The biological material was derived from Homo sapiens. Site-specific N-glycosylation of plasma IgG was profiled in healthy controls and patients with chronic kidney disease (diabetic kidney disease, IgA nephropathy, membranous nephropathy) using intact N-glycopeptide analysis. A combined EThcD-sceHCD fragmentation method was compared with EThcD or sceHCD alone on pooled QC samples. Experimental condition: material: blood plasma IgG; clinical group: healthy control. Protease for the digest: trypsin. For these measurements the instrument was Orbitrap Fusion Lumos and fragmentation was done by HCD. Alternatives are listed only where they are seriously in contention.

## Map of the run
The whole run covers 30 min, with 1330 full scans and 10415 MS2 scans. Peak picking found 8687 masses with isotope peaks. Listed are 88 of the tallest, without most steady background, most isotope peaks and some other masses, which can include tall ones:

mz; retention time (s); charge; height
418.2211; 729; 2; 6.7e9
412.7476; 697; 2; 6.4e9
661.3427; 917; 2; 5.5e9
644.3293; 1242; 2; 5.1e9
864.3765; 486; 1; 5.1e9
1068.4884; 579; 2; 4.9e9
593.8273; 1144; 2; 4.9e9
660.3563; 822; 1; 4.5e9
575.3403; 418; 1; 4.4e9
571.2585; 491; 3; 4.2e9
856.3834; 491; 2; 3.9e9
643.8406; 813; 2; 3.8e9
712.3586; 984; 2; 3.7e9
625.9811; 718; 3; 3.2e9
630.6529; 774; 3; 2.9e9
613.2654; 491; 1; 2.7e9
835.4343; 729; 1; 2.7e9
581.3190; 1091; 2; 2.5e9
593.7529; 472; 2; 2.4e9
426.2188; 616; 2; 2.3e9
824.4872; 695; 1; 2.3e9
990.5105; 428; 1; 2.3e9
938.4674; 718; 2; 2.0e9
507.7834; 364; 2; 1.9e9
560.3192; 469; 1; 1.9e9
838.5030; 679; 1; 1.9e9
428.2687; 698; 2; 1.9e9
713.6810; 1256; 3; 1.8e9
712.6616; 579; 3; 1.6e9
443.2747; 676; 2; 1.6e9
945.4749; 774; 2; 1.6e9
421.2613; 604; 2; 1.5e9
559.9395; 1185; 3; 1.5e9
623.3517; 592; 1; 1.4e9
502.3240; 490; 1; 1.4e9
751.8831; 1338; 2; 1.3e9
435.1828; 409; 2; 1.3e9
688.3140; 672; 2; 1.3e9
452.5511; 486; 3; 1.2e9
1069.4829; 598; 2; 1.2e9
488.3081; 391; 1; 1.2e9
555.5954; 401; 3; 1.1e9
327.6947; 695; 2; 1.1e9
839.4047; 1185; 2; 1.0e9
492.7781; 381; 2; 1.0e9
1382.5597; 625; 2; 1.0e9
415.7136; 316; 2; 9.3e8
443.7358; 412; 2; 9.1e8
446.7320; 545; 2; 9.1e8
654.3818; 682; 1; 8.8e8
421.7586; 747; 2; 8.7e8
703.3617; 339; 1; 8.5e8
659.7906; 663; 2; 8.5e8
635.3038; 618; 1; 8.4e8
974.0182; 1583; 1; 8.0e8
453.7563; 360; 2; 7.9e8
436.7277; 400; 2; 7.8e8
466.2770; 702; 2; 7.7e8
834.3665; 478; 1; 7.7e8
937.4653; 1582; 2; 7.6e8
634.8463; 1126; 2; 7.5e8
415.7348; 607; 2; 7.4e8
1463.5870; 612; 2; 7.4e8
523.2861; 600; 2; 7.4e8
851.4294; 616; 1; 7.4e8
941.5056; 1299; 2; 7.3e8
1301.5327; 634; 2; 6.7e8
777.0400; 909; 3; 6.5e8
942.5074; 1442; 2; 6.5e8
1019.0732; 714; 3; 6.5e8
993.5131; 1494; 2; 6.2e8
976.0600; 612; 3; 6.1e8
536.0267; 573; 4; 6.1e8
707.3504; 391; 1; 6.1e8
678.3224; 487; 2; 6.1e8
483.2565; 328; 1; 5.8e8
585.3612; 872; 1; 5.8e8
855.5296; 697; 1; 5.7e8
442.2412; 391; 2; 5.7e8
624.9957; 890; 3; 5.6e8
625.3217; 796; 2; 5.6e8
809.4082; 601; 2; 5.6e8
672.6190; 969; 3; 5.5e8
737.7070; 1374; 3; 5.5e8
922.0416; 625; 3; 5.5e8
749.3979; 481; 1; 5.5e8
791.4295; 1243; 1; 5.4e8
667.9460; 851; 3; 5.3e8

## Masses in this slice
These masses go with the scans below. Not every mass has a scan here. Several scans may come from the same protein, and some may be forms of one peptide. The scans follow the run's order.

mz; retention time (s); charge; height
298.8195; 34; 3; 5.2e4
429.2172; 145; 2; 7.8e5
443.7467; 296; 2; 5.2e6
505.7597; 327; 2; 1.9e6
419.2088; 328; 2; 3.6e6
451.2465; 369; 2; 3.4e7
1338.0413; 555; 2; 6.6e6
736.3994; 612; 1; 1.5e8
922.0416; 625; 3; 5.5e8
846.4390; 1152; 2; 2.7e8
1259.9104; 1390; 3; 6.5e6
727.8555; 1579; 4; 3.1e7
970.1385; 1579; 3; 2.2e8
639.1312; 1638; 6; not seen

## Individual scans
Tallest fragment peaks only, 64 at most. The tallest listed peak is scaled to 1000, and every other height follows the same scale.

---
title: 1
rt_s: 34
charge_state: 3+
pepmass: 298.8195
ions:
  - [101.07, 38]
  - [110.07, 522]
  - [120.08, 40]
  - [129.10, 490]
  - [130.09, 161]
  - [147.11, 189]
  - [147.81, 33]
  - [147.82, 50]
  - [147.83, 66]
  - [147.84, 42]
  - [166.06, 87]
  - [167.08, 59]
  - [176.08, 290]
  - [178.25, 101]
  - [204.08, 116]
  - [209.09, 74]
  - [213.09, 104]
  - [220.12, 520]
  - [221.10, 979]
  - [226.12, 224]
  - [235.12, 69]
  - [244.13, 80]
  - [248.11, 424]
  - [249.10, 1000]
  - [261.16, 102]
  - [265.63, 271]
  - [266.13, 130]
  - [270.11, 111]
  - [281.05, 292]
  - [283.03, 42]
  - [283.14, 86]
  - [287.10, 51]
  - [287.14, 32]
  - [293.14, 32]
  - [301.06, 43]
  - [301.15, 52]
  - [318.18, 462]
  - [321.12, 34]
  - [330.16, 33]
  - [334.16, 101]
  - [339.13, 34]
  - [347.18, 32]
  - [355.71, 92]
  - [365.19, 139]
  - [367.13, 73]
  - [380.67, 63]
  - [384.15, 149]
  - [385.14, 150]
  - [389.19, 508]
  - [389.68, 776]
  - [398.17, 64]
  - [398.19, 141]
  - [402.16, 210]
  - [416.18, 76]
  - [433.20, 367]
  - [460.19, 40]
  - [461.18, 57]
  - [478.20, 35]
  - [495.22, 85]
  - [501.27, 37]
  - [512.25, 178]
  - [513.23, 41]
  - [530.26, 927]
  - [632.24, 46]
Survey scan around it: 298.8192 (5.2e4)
Peptide call: VQHPN(deam)GNK
How sure: near certain
Explained peaks: 101.07 (imm(Q)) | 110.07 (imm(H)) | 129.10 (y1-H2O) | 130.09 (y1-NH3) | 147.11 (y1) | 244.13 (y2-NH3) | 261.16 (y2) | 265.63 (y5^2) | 270.11 (int(PN(deam)G)) | 287.10 (int(N(deam)GN)) | 293.14 (prec-NH3^3) | 301.15 (y3-NH3) | 318.18 (y3) | 334.16 (y6^2) | 347.18 (b3-H2O) | 365.19 (b3) | 384.15 (int(PN(deam)GN)) | 389.68 (y7-NH3^2) | 398.19 (y7^2) | 416.18 (y4-NH3) | 433.20 (y4) | 478.20 (int(QHPN(deam))) | 513.23 (y5-NH3) | 530.26 (y5)

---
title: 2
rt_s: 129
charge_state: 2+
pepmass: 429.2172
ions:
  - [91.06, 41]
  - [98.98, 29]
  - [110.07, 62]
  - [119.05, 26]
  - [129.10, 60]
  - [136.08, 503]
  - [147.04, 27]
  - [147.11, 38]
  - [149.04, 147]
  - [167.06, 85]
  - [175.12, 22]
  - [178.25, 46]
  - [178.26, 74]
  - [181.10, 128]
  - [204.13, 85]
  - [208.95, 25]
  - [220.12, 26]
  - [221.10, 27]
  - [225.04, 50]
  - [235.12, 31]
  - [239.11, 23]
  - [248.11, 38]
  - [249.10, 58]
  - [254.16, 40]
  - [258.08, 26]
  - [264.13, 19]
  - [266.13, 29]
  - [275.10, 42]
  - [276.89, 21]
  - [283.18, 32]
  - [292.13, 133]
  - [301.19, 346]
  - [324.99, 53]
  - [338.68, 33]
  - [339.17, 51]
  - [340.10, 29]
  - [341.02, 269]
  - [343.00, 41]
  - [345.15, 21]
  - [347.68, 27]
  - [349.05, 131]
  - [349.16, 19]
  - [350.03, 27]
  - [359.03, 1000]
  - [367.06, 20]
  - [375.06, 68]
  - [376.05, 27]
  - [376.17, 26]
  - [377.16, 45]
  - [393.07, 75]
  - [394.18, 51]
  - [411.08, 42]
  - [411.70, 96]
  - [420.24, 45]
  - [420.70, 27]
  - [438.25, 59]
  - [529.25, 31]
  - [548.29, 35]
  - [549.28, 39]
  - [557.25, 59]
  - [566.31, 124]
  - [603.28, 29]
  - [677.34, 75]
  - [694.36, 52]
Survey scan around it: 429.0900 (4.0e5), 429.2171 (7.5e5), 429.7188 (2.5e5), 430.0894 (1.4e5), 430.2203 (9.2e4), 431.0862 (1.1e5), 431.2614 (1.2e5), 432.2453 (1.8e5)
Peptide call: YQQHPGK
How sure: near certain
Explained peaks: 110.07 (imm(H)) | 129.10 (y1-H2O) | 136.08 (imm(Y)) | 147.11 (y1) | 204.13 (y2) | 264.13 (a2) | 275.10 (b2-NH3) | 283.18 (y3-H2O) | 292.13 (b2) | 301.19 (y3) | 339.17 (y6-NH3^2) | 347.68 (y6^2) | 394.18 (int(QQH)) | 420.24 (y4-H2O) | 420.70 (prec-NH3^2) | 438.25 (y4) | 529.25 (a4) | 549.28 (y5-NH3) | 557.25 (b4) | 566.31 (y5) | 677.34 (y6-NH3) | 694.36 (y6)

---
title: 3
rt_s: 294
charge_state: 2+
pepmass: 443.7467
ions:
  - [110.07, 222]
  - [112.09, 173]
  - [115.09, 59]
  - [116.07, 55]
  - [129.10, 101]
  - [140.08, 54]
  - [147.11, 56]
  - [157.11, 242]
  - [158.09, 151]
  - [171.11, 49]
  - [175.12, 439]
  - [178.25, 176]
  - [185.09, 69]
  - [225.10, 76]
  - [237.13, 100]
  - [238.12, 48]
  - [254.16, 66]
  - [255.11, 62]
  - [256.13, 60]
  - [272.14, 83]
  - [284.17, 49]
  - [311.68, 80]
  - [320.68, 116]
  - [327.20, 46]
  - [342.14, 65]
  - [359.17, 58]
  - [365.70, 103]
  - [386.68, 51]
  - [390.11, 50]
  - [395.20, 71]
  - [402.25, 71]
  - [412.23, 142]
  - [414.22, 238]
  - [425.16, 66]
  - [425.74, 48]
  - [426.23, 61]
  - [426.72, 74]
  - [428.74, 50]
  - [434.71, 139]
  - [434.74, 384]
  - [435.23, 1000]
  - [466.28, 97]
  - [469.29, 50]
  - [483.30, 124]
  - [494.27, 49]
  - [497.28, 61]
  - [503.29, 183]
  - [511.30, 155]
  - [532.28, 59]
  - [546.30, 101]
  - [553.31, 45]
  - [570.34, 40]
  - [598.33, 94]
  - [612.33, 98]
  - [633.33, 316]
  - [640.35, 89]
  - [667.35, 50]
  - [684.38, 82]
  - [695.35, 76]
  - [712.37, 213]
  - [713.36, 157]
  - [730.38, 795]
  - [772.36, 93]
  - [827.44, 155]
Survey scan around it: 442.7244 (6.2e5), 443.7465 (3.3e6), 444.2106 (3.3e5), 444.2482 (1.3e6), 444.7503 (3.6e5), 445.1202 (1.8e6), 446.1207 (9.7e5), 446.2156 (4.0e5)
Peptide call: none found

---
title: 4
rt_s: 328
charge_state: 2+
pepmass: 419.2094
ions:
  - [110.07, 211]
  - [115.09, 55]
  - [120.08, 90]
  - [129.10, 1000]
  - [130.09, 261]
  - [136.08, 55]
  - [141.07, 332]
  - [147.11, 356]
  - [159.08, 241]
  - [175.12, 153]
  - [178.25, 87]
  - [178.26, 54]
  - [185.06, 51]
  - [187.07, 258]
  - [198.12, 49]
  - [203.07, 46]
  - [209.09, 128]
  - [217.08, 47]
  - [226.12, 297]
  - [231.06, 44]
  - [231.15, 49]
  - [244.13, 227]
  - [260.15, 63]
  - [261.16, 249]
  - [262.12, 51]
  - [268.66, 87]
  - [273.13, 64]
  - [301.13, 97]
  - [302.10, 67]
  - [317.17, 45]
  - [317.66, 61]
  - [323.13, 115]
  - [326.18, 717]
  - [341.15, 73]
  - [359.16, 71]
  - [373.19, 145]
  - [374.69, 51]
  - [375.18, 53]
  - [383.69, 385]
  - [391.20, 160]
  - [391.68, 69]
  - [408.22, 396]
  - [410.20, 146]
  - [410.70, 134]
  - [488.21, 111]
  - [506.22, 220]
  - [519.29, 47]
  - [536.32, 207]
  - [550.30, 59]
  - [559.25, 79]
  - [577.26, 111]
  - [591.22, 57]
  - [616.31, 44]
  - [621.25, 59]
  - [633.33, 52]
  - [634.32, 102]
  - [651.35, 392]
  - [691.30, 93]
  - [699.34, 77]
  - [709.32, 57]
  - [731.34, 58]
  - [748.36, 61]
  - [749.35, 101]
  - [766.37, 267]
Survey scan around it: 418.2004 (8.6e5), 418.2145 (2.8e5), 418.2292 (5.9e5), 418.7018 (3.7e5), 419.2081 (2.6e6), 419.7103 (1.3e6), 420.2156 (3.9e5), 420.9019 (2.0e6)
Peptide call: ADN(deam)KFNK
How sure: near certain
Explained peaks: 120.08 (imm(F)) | 129.10 (y1-H2O) | 130.09 (y1-NH3) | 147.11 (y1) | 159.08 (a2) | 187.07 (b2) | 203.07 (int(DN(deam)-CO)) | 231.06 (int(DN(deam))) | 244.13 (y2-NH3) | 260.15 (y4-NH3^2) | 261.16 (y2) | 262.12 (int(FN)) | 268.66 (y4^2) | 302.10 (b3) | 317.66 (y5-NH3^2) | 326.18 (y5^2) | 359.16 (int(DN(deam)K)) | 374.69 (y6-H2O^2) | 375.18 (y6-NH3^2) | 383.69 (y6^2) | 391.20 (y3-NH3) | 408.22 (y3) | 410.20 (prec-H2O^2) | 410.70 (prec-NH3^2) | 506.22 (int(DN(deam)KF)) | 519.29 (y4-NH3) | 536.32 (y4) | 559.25 (b5-H2O) | 577.26 (b5) | 634.32 (y5-NH3) | 651.35 (y5) | 691.30 (b6) | 748.36 (y6-H2O) | 749.35 (y6-NH3) | 766.37 (y6)

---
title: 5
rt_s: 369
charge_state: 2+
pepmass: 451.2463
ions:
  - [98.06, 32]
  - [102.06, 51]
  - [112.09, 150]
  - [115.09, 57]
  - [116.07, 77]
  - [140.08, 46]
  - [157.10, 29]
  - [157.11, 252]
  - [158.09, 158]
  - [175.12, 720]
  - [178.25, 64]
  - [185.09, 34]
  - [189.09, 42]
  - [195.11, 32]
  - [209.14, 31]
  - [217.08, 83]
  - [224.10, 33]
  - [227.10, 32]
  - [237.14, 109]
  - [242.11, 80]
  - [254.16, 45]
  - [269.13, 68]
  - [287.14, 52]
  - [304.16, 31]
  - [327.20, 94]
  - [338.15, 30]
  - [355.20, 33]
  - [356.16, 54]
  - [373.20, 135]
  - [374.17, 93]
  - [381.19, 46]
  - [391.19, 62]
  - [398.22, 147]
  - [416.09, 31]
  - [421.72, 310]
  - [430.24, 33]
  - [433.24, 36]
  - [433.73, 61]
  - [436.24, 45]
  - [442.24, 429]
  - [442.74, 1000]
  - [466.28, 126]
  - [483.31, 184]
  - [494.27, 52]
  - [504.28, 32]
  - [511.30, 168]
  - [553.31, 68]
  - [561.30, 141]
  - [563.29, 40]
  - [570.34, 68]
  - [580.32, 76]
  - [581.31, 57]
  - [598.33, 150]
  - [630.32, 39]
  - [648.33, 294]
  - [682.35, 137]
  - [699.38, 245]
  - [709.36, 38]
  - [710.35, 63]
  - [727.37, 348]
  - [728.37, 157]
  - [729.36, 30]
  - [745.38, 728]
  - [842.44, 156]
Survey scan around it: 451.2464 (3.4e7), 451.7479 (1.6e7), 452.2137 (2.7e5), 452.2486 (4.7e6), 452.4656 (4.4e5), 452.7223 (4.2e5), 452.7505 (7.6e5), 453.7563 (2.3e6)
Peptide call: RPSGISER
How sure: near certain
Explained peaks: 102.06 (imm(E)) | 112.09 (imm(R-NH3)) | 157.10 (int(PS-CO)) | 157.11 (y1-H2O) | 158.09 (y1-NH3) | 175.12 (y1) | 185.09 (int(PS)) | 189.09 (int(SE-CO)) | 217.08 (int(SE)) | 224.10 (int(PSG-H2O)) | 237.14 (b2-NH3) | 242.11 (int(PSG)) | 254.16 (b2) | 287.14 (y2-NH3) | 304.16 (y2) | 355.20 (int(PSGI)) | 373.20 (y7^2) | 374.17 (y3-NH3) | 381.19 (b4-NH3) | 391.19 (y3) | 398.22 (b4) | 442.24 (prec-H2O^2) | 442.74 (prec-NH3^2) | 483.31 (a5) | 494.27 (b5-NH3) | 504.28 (y4) | 511.30 (b5) | 561.30 (y5) | 570.34 (a6) | 580.32 (b6-H2O) | 581.31 (b6-NH3) | 598.33 (b6) | 630.32 (y6-H2O) | 648.33 (y6) | 699.38 (a7) | 709.36 (b7-H2O) | 710.35 (b7-NH3) | 727.37 (b7) | 745.38 (y7)

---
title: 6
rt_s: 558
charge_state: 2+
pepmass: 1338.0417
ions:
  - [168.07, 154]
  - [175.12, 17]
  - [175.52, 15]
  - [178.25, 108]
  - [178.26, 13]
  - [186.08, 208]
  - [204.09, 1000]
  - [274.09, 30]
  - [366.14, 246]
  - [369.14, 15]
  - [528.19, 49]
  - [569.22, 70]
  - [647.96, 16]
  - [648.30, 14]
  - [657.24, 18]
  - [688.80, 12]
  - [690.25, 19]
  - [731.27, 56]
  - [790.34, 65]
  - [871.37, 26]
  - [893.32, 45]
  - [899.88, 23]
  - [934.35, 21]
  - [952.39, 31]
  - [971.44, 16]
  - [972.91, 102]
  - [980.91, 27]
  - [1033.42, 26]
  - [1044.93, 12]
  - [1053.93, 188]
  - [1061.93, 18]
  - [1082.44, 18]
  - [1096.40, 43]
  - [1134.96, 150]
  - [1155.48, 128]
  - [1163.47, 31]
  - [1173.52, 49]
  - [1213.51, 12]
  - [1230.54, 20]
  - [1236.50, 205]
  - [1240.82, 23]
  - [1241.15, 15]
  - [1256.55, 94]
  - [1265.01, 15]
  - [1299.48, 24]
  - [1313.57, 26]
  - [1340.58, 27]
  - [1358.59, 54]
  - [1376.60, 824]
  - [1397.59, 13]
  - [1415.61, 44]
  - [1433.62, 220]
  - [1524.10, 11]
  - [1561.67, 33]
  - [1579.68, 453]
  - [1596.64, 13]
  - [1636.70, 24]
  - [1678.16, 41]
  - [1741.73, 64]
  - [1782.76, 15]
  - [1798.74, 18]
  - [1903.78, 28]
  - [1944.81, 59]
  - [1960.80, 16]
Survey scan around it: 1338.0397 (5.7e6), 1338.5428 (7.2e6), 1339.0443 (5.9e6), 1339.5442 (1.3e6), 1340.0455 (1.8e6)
Peptide call: no confident match

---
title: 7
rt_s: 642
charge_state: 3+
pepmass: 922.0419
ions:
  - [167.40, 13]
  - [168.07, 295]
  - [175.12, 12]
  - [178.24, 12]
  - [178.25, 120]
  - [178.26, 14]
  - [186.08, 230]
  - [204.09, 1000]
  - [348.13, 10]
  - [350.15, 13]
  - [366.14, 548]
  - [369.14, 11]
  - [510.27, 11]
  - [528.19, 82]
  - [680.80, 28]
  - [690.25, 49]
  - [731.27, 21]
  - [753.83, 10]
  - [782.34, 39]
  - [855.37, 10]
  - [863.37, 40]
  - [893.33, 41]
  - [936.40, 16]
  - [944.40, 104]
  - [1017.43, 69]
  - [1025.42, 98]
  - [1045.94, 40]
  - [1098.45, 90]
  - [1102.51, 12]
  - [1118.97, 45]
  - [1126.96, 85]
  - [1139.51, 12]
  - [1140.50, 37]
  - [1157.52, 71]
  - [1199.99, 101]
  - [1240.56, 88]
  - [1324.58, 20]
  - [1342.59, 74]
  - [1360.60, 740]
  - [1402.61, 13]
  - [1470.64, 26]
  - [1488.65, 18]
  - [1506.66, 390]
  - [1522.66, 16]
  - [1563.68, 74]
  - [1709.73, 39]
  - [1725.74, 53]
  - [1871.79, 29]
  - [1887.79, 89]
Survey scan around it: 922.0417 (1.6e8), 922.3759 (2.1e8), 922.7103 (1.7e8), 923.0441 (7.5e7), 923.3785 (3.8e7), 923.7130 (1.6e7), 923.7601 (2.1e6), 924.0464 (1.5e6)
Peptide call: EEQYNSTFR, glycosylated (about 1591 Da of glycan, composition uncertain)
How sure: very likely
Explained peaks: 168.07 (HexNAc-2H2O oxonium) | 175.12 (y1) | 186.08 (HexNAc-H2O oxonium) | 204.09 (HexNAc oxonium) | 366.14 (HexHexNAc oxonium) | 369.14 (b3-H2O) | 510.27 (y4) | 528.19 (Hex2HexNAc oxonium) | 863.37 (Y2+Fuc^2) | 1522.66 (Y1+Fuc) | 1725.74 (Y2+Fuc)

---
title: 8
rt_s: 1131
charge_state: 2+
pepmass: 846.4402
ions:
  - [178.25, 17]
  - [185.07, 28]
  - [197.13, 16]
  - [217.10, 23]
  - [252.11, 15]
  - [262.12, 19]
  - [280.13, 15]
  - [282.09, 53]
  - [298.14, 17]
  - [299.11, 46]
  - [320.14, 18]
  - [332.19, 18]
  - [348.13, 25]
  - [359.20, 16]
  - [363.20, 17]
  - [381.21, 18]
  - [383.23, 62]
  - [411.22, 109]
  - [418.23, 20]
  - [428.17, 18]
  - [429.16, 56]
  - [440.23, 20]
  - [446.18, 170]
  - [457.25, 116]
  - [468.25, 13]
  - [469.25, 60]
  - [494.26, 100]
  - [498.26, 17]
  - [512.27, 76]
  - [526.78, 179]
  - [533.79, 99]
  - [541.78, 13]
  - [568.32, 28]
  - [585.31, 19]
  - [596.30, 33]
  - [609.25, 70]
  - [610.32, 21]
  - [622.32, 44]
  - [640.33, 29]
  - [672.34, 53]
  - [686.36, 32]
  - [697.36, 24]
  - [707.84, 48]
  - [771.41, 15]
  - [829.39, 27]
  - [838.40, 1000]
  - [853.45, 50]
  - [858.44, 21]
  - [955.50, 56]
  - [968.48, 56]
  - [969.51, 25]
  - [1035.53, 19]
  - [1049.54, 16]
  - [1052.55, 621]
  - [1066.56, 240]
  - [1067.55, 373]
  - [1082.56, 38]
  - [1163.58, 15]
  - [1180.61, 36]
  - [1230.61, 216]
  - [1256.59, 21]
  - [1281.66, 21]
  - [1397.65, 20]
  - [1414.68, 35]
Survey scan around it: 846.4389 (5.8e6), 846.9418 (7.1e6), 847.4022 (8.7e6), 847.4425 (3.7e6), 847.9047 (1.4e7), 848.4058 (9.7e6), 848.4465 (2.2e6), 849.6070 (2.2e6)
Peptide call: FKWYVDGVEVHNAK
How sure: very likely
Explained peaks: 332.19 (y3) | 469.25 (y4) | 498.26 (b8^2) | 568.32 (y5) | 697.36 (y6) | 853.45 (y8) | 968.48 (y9) | 1049.54 (y10-H2O) | 1067.55 (y10) | 1230.61 (y11)

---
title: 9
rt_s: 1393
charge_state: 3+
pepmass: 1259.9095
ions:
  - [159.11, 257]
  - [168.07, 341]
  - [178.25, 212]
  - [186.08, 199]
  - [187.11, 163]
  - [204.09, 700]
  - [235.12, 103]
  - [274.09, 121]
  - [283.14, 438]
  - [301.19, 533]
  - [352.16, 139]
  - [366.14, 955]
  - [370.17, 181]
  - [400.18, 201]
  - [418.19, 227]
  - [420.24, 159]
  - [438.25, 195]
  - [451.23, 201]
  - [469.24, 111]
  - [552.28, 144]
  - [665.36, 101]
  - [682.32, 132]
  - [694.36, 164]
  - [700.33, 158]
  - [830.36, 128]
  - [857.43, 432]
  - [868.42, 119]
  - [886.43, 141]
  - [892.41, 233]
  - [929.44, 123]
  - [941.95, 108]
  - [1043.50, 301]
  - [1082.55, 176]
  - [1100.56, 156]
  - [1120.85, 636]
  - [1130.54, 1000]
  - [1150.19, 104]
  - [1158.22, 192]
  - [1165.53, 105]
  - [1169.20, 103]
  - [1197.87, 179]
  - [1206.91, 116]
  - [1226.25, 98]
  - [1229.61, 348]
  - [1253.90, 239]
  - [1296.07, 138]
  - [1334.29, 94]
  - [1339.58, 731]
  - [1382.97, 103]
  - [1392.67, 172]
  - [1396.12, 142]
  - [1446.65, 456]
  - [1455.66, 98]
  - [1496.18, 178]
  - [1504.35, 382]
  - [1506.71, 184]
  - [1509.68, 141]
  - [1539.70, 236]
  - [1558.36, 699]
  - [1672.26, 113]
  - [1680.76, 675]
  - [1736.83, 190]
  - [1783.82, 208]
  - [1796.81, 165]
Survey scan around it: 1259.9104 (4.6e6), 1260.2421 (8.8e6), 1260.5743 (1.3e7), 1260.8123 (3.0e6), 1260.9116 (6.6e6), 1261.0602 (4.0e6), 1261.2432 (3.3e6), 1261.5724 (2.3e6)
Compared with scan 2, this peptide measures about 2920.29 Da heavier. Recurring here: that scan's y3, y4 and y6.
Peptide call: SVSGSPGQSVTISC(cam)TGTSSDVGGYNYVSWYQQHPGK
How sure: near certain
Explained peaks: 159.11 (a2) | 187.11 (b2) | 235.12 (int(HP)) | 283.14 (int(PGQ)) | 301.19 (y3) | 370.17 (int(SPGQ)) | 400.18 (b5-H2O) | 418.19 (b5) | 420.24 (y4-H2O) | 438.25 (y4) | 469.24 (int(PGQSV)) | 682.32 (b8-H2O) | 694.36 (y6) | 700.33 (b8) | 857.43 (y7) | 868.42 (b10-H2O) | 886.43 (b10) | 892.41 (y15^2) | 941.95 (y16^2) | 1043.50 (y8) | 1082.55 (b12-H2O) | 1100.56 (b12) | 1130.54 (y9) | 1165.53 (y21^2) | 1197.87 (y34^3) | 1229.61 (y10) | 1253.90 (prec-H2O^3) | 1296.07 (y23^2) | 1339.58 (y24^2) | 1392.67 (y11) | 1396.12 (y25^2) | 1446.65 (y26^2) | 1496.18 (y27^2) | 1506.71 (y12) | 1539.70 (y28^2) | 1672.26 (y31-NH3^2) | 1680.76 (y31^2) | 1783.82 (y15)

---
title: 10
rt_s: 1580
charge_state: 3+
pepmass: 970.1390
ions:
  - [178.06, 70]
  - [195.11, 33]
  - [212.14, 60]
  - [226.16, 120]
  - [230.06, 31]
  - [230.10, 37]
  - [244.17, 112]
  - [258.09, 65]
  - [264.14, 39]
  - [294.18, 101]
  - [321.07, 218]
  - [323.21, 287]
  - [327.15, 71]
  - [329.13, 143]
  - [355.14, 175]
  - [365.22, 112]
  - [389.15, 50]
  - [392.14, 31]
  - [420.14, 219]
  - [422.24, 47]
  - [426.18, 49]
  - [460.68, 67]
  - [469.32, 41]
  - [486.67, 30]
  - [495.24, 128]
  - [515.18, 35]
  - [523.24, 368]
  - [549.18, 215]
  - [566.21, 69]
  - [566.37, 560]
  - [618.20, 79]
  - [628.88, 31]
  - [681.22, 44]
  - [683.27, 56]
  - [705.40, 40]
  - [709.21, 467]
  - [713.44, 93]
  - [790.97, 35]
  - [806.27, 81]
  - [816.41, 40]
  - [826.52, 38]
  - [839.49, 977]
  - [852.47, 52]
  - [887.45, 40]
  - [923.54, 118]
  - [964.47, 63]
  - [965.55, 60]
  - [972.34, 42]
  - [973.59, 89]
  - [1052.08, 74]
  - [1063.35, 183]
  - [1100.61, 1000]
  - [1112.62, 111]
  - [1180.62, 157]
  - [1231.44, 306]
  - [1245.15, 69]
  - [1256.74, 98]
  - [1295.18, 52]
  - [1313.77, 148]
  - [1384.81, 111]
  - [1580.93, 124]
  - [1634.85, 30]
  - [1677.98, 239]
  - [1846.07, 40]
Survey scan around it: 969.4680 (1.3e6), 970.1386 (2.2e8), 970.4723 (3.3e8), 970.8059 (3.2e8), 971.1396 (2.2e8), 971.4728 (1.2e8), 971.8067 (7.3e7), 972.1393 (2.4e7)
Peptide call: C(cam)C(cam)VEC(cam)PPC(cam)PAPPVAGPSVFLFPPKPK
How sure: near certain
Explained peaks: 195.11 (int(PP)) | 226.16 (y2-H2O) | 230.10 (int(C(cam)P-CO)) | 244.17 (y2) | 258.09 (int(C(cam)P)) | 294.18 (int(PPV)) | 321.07 (b2) | 323.21 (int(PPK)) | 329.13 (int(C(cam)PA)) | 355.14 (int(C(cam)PP)) | 365.22 (int(APPV)) | 389.15 (int(C(cam)VE)) | 392.14 (a3) | 420.14 (b3) | 422.24 (int(PPVAG)) | 426.18 (int(PC(cam)PA)) | 469.32 (y4) | 515.18 (int(C(cam)PPC(cam))) | 523.24 (int(PPC(cam)PA)) | 549.18 (b4) | 566.37 (y5) | 628.88 (y11^2) | 681.22 (a5) | 709.21 (b5) | 713.44 (y6) | 790.97 (y15^2) | 806.27 (b6) | 826.52 (y7) | 839.49 (y16^2) | 923.54 (y18^2) | 964.47 (prec-NH3^3) | 973.59 (y8) | 1052.08 (y20^2) | 1063.35 (b8) | 1100.61 (y21^2) | 1180.62 (y22^2) | 1231.44 (b10) | 1245.15 (y23^2) | 1256.74 (y11) | 1313.77 (y12) | 1384.81 (y13) | 1580.93 (y15) | 1677.98 (y16) | 1846.07 (y18)

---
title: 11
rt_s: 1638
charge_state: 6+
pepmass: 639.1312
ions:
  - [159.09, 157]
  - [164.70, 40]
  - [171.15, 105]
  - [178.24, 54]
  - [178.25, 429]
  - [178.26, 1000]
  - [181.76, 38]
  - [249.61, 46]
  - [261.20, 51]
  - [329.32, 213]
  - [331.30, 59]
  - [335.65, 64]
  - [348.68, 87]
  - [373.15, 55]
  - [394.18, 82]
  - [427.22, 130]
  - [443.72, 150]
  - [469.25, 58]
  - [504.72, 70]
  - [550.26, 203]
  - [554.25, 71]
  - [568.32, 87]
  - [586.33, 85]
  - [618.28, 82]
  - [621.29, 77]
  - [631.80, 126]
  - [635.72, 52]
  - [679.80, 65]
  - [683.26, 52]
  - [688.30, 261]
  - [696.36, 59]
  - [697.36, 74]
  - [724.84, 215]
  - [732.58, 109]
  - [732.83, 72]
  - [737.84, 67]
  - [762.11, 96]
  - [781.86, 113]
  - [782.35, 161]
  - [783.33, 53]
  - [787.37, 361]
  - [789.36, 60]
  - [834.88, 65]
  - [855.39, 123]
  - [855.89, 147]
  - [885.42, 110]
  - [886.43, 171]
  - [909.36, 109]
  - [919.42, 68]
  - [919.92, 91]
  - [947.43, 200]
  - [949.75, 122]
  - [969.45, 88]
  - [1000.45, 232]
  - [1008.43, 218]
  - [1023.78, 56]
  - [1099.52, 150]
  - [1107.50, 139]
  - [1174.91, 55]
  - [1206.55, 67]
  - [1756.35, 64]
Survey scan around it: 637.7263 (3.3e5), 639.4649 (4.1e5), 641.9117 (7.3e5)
Peptide call: unknown

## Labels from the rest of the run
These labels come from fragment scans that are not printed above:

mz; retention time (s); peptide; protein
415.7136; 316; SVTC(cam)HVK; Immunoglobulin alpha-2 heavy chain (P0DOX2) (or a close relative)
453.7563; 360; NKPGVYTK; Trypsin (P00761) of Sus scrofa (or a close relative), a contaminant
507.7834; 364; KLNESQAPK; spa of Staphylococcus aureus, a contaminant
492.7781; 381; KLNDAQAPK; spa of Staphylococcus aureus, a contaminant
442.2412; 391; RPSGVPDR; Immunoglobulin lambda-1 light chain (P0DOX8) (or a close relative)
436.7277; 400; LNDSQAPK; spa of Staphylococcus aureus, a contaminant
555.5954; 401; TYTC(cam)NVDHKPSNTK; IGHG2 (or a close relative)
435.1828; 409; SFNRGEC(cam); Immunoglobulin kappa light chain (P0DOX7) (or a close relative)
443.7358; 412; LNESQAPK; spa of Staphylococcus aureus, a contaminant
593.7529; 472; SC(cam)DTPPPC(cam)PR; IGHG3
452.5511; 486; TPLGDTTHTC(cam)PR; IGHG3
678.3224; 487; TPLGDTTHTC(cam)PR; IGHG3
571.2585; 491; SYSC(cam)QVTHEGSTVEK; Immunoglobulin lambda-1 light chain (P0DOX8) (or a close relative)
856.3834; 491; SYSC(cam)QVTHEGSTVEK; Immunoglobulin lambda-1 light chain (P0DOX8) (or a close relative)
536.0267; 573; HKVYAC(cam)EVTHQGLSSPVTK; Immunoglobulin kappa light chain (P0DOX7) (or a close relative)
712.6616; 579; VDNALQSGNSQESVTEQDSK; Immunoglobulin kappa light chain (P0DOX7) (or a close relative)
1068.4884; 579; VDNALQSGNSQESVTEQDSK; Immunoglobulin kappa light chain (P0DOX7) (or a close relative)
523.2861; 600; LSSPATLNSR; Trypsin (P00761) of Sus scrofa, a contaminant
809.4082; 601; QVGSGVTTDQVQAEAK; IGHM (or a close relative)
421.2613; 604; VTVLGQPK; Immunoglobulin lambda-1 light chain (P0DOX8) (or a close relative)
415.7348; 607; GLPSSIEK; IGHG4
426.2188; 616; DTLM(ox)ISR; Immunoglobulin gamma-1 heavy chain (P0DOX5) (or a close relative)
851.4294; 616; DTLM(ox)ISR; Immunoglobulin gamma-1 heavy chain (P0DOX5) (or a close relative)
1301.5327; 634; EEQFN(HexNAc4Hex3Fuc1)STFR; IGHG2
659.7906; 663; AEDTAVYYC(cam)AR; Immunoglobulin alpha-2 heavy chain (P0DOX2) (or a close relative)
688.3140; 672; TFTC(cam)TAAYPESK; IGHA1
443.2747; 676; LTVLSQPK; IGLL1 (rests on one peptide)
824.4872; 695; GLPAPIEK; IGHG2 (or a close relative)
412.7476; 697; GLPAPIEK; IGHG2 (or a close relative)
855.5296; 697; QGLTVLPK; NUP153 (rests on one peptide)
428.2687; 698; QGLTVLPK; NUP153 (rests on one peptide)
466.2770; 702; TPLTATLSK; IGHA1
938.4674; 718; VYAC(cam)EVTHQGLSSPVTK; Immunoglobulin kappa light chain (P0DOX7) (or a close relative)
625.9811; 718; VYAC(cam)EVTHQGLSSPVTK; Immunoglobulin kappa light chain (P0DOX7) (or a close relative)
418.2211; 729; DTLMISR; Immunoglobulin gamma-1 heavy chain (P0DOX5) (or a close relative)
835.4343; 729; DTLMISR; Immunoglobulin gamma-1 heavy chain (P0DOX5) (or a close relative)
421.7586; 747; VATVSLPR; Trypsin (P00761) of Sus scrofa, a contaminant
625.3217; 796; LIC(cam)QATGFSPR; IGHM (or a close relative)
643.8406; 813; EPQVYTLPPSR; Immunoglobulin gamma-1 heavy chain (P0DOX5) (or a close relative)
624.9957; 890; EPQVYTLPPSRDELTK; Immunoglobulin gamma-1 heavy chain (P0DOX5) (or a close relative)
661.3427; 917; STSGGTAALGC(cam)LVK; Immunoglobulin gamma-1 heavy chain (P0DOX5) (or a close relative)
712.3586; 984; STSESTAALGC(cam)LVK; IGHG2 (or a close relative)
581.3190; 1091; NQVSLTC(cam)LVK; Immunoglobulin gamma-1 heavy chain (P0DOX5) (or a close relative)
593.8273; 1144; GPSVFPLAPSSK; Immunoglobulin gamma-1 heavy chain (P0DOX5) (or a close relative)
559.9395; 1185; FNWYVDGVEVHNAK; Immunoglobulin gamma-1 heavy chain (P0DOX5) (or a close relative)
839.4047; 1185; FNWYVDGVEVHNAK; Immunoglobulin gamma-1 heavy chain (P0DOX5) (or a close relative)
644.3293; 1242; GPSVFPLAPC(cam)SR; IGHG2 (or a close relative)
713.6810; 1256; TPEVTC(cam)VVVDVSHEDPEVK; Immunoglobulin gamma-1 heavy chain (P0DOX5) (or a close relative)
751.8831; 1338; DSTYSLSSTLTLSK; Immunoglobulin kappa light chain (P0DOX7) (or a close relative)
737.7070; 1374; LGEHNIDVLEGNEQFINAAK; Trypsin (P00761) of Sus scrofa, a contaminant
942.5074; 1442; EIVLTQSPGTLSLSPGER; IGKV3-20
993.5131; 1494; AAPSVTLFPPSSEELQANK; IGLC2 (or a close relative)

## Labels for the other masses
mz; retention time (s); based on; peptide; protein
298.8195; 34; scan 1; VQHPN(deam)GNK; IGHM (or a close relative)
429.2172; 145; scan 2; YQQHPGK; IGLV2-11 (or a close relative)
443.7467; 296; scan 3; not assigned; -
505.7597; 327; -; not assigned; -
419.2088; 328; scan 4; ADN(deam)KFNK; spa of Staphylococcus aureus, a contaminant
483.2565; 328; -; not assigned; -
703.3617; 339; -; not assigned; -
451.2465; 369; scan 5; RPSGISER; IGLV10-54
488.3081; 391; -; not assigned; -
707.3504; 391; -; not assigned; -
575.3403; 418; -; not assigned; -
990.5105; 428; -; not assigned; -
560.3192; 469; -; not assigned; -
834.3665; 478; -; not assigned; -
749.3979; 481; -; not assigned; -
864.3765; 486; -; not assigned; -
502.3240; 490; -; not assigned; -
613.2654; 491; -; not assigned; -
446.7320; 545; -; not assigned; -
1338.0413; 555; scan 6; not assigned; -
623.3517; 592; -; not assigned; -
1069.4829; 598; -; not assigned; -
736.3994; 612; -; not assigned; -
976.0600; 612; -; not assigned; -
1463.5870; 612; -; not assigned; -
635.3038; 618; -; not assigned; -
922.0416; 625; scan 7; EEQYNSTFR carrying about 1591 Da of N-glycan of unsettled composition; IGHG3
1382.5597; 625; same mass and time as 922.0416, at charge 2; EEQYNSTFR with an N-glycan of about 1591 Da, composition not settled; IGHG3
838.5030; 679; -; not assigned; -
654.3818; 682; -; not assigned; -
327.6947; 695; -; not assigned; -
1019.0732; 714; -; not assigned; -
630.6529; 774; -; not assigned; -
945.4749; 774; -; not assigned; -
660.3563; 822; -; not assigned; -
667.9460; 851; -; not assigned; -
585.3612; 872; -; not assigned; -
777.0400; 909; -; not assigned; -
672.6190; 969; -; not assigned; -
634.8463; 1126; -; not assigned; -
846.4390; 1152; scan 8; FKWYVDGVEVHNAK; IGHG3
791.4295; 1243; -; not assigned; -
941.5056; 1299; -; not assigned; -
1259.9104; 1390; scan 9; SVSGSPGQSVTISC(cam)TGTSSDVGGYNYVSWYQQHPGK; IGLV2-11
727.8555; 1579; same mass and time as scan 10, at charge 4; C(cam)C(cam)VEC(cam)PPC(cam)PAPPVAGPSVFLFPPKPK; IGHG2
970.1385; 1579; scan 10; C(cam)C(cam)VEC(cam)PPC(cam)PAPPVAGPSVFLFPPKPK; IGHG2
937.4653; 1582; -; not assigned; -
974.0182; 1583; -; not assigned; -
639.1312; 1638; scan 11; not assigned; -

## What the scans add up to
- Scans 2 and 9: 2 peptides of Immunoglobulin lambda variable 2-11 (IGLV2-11, P01706). These scans cover residues 28-63 of its 119 residues. 1 of the peptides could also come from a close relative.
- Scans 7 and 8: 2 peptides of Immunoglobulin heavy constant gamma 3 (IGHG3, P01860). These scans cover residues 205-218 and 223-231 of its 446 residues.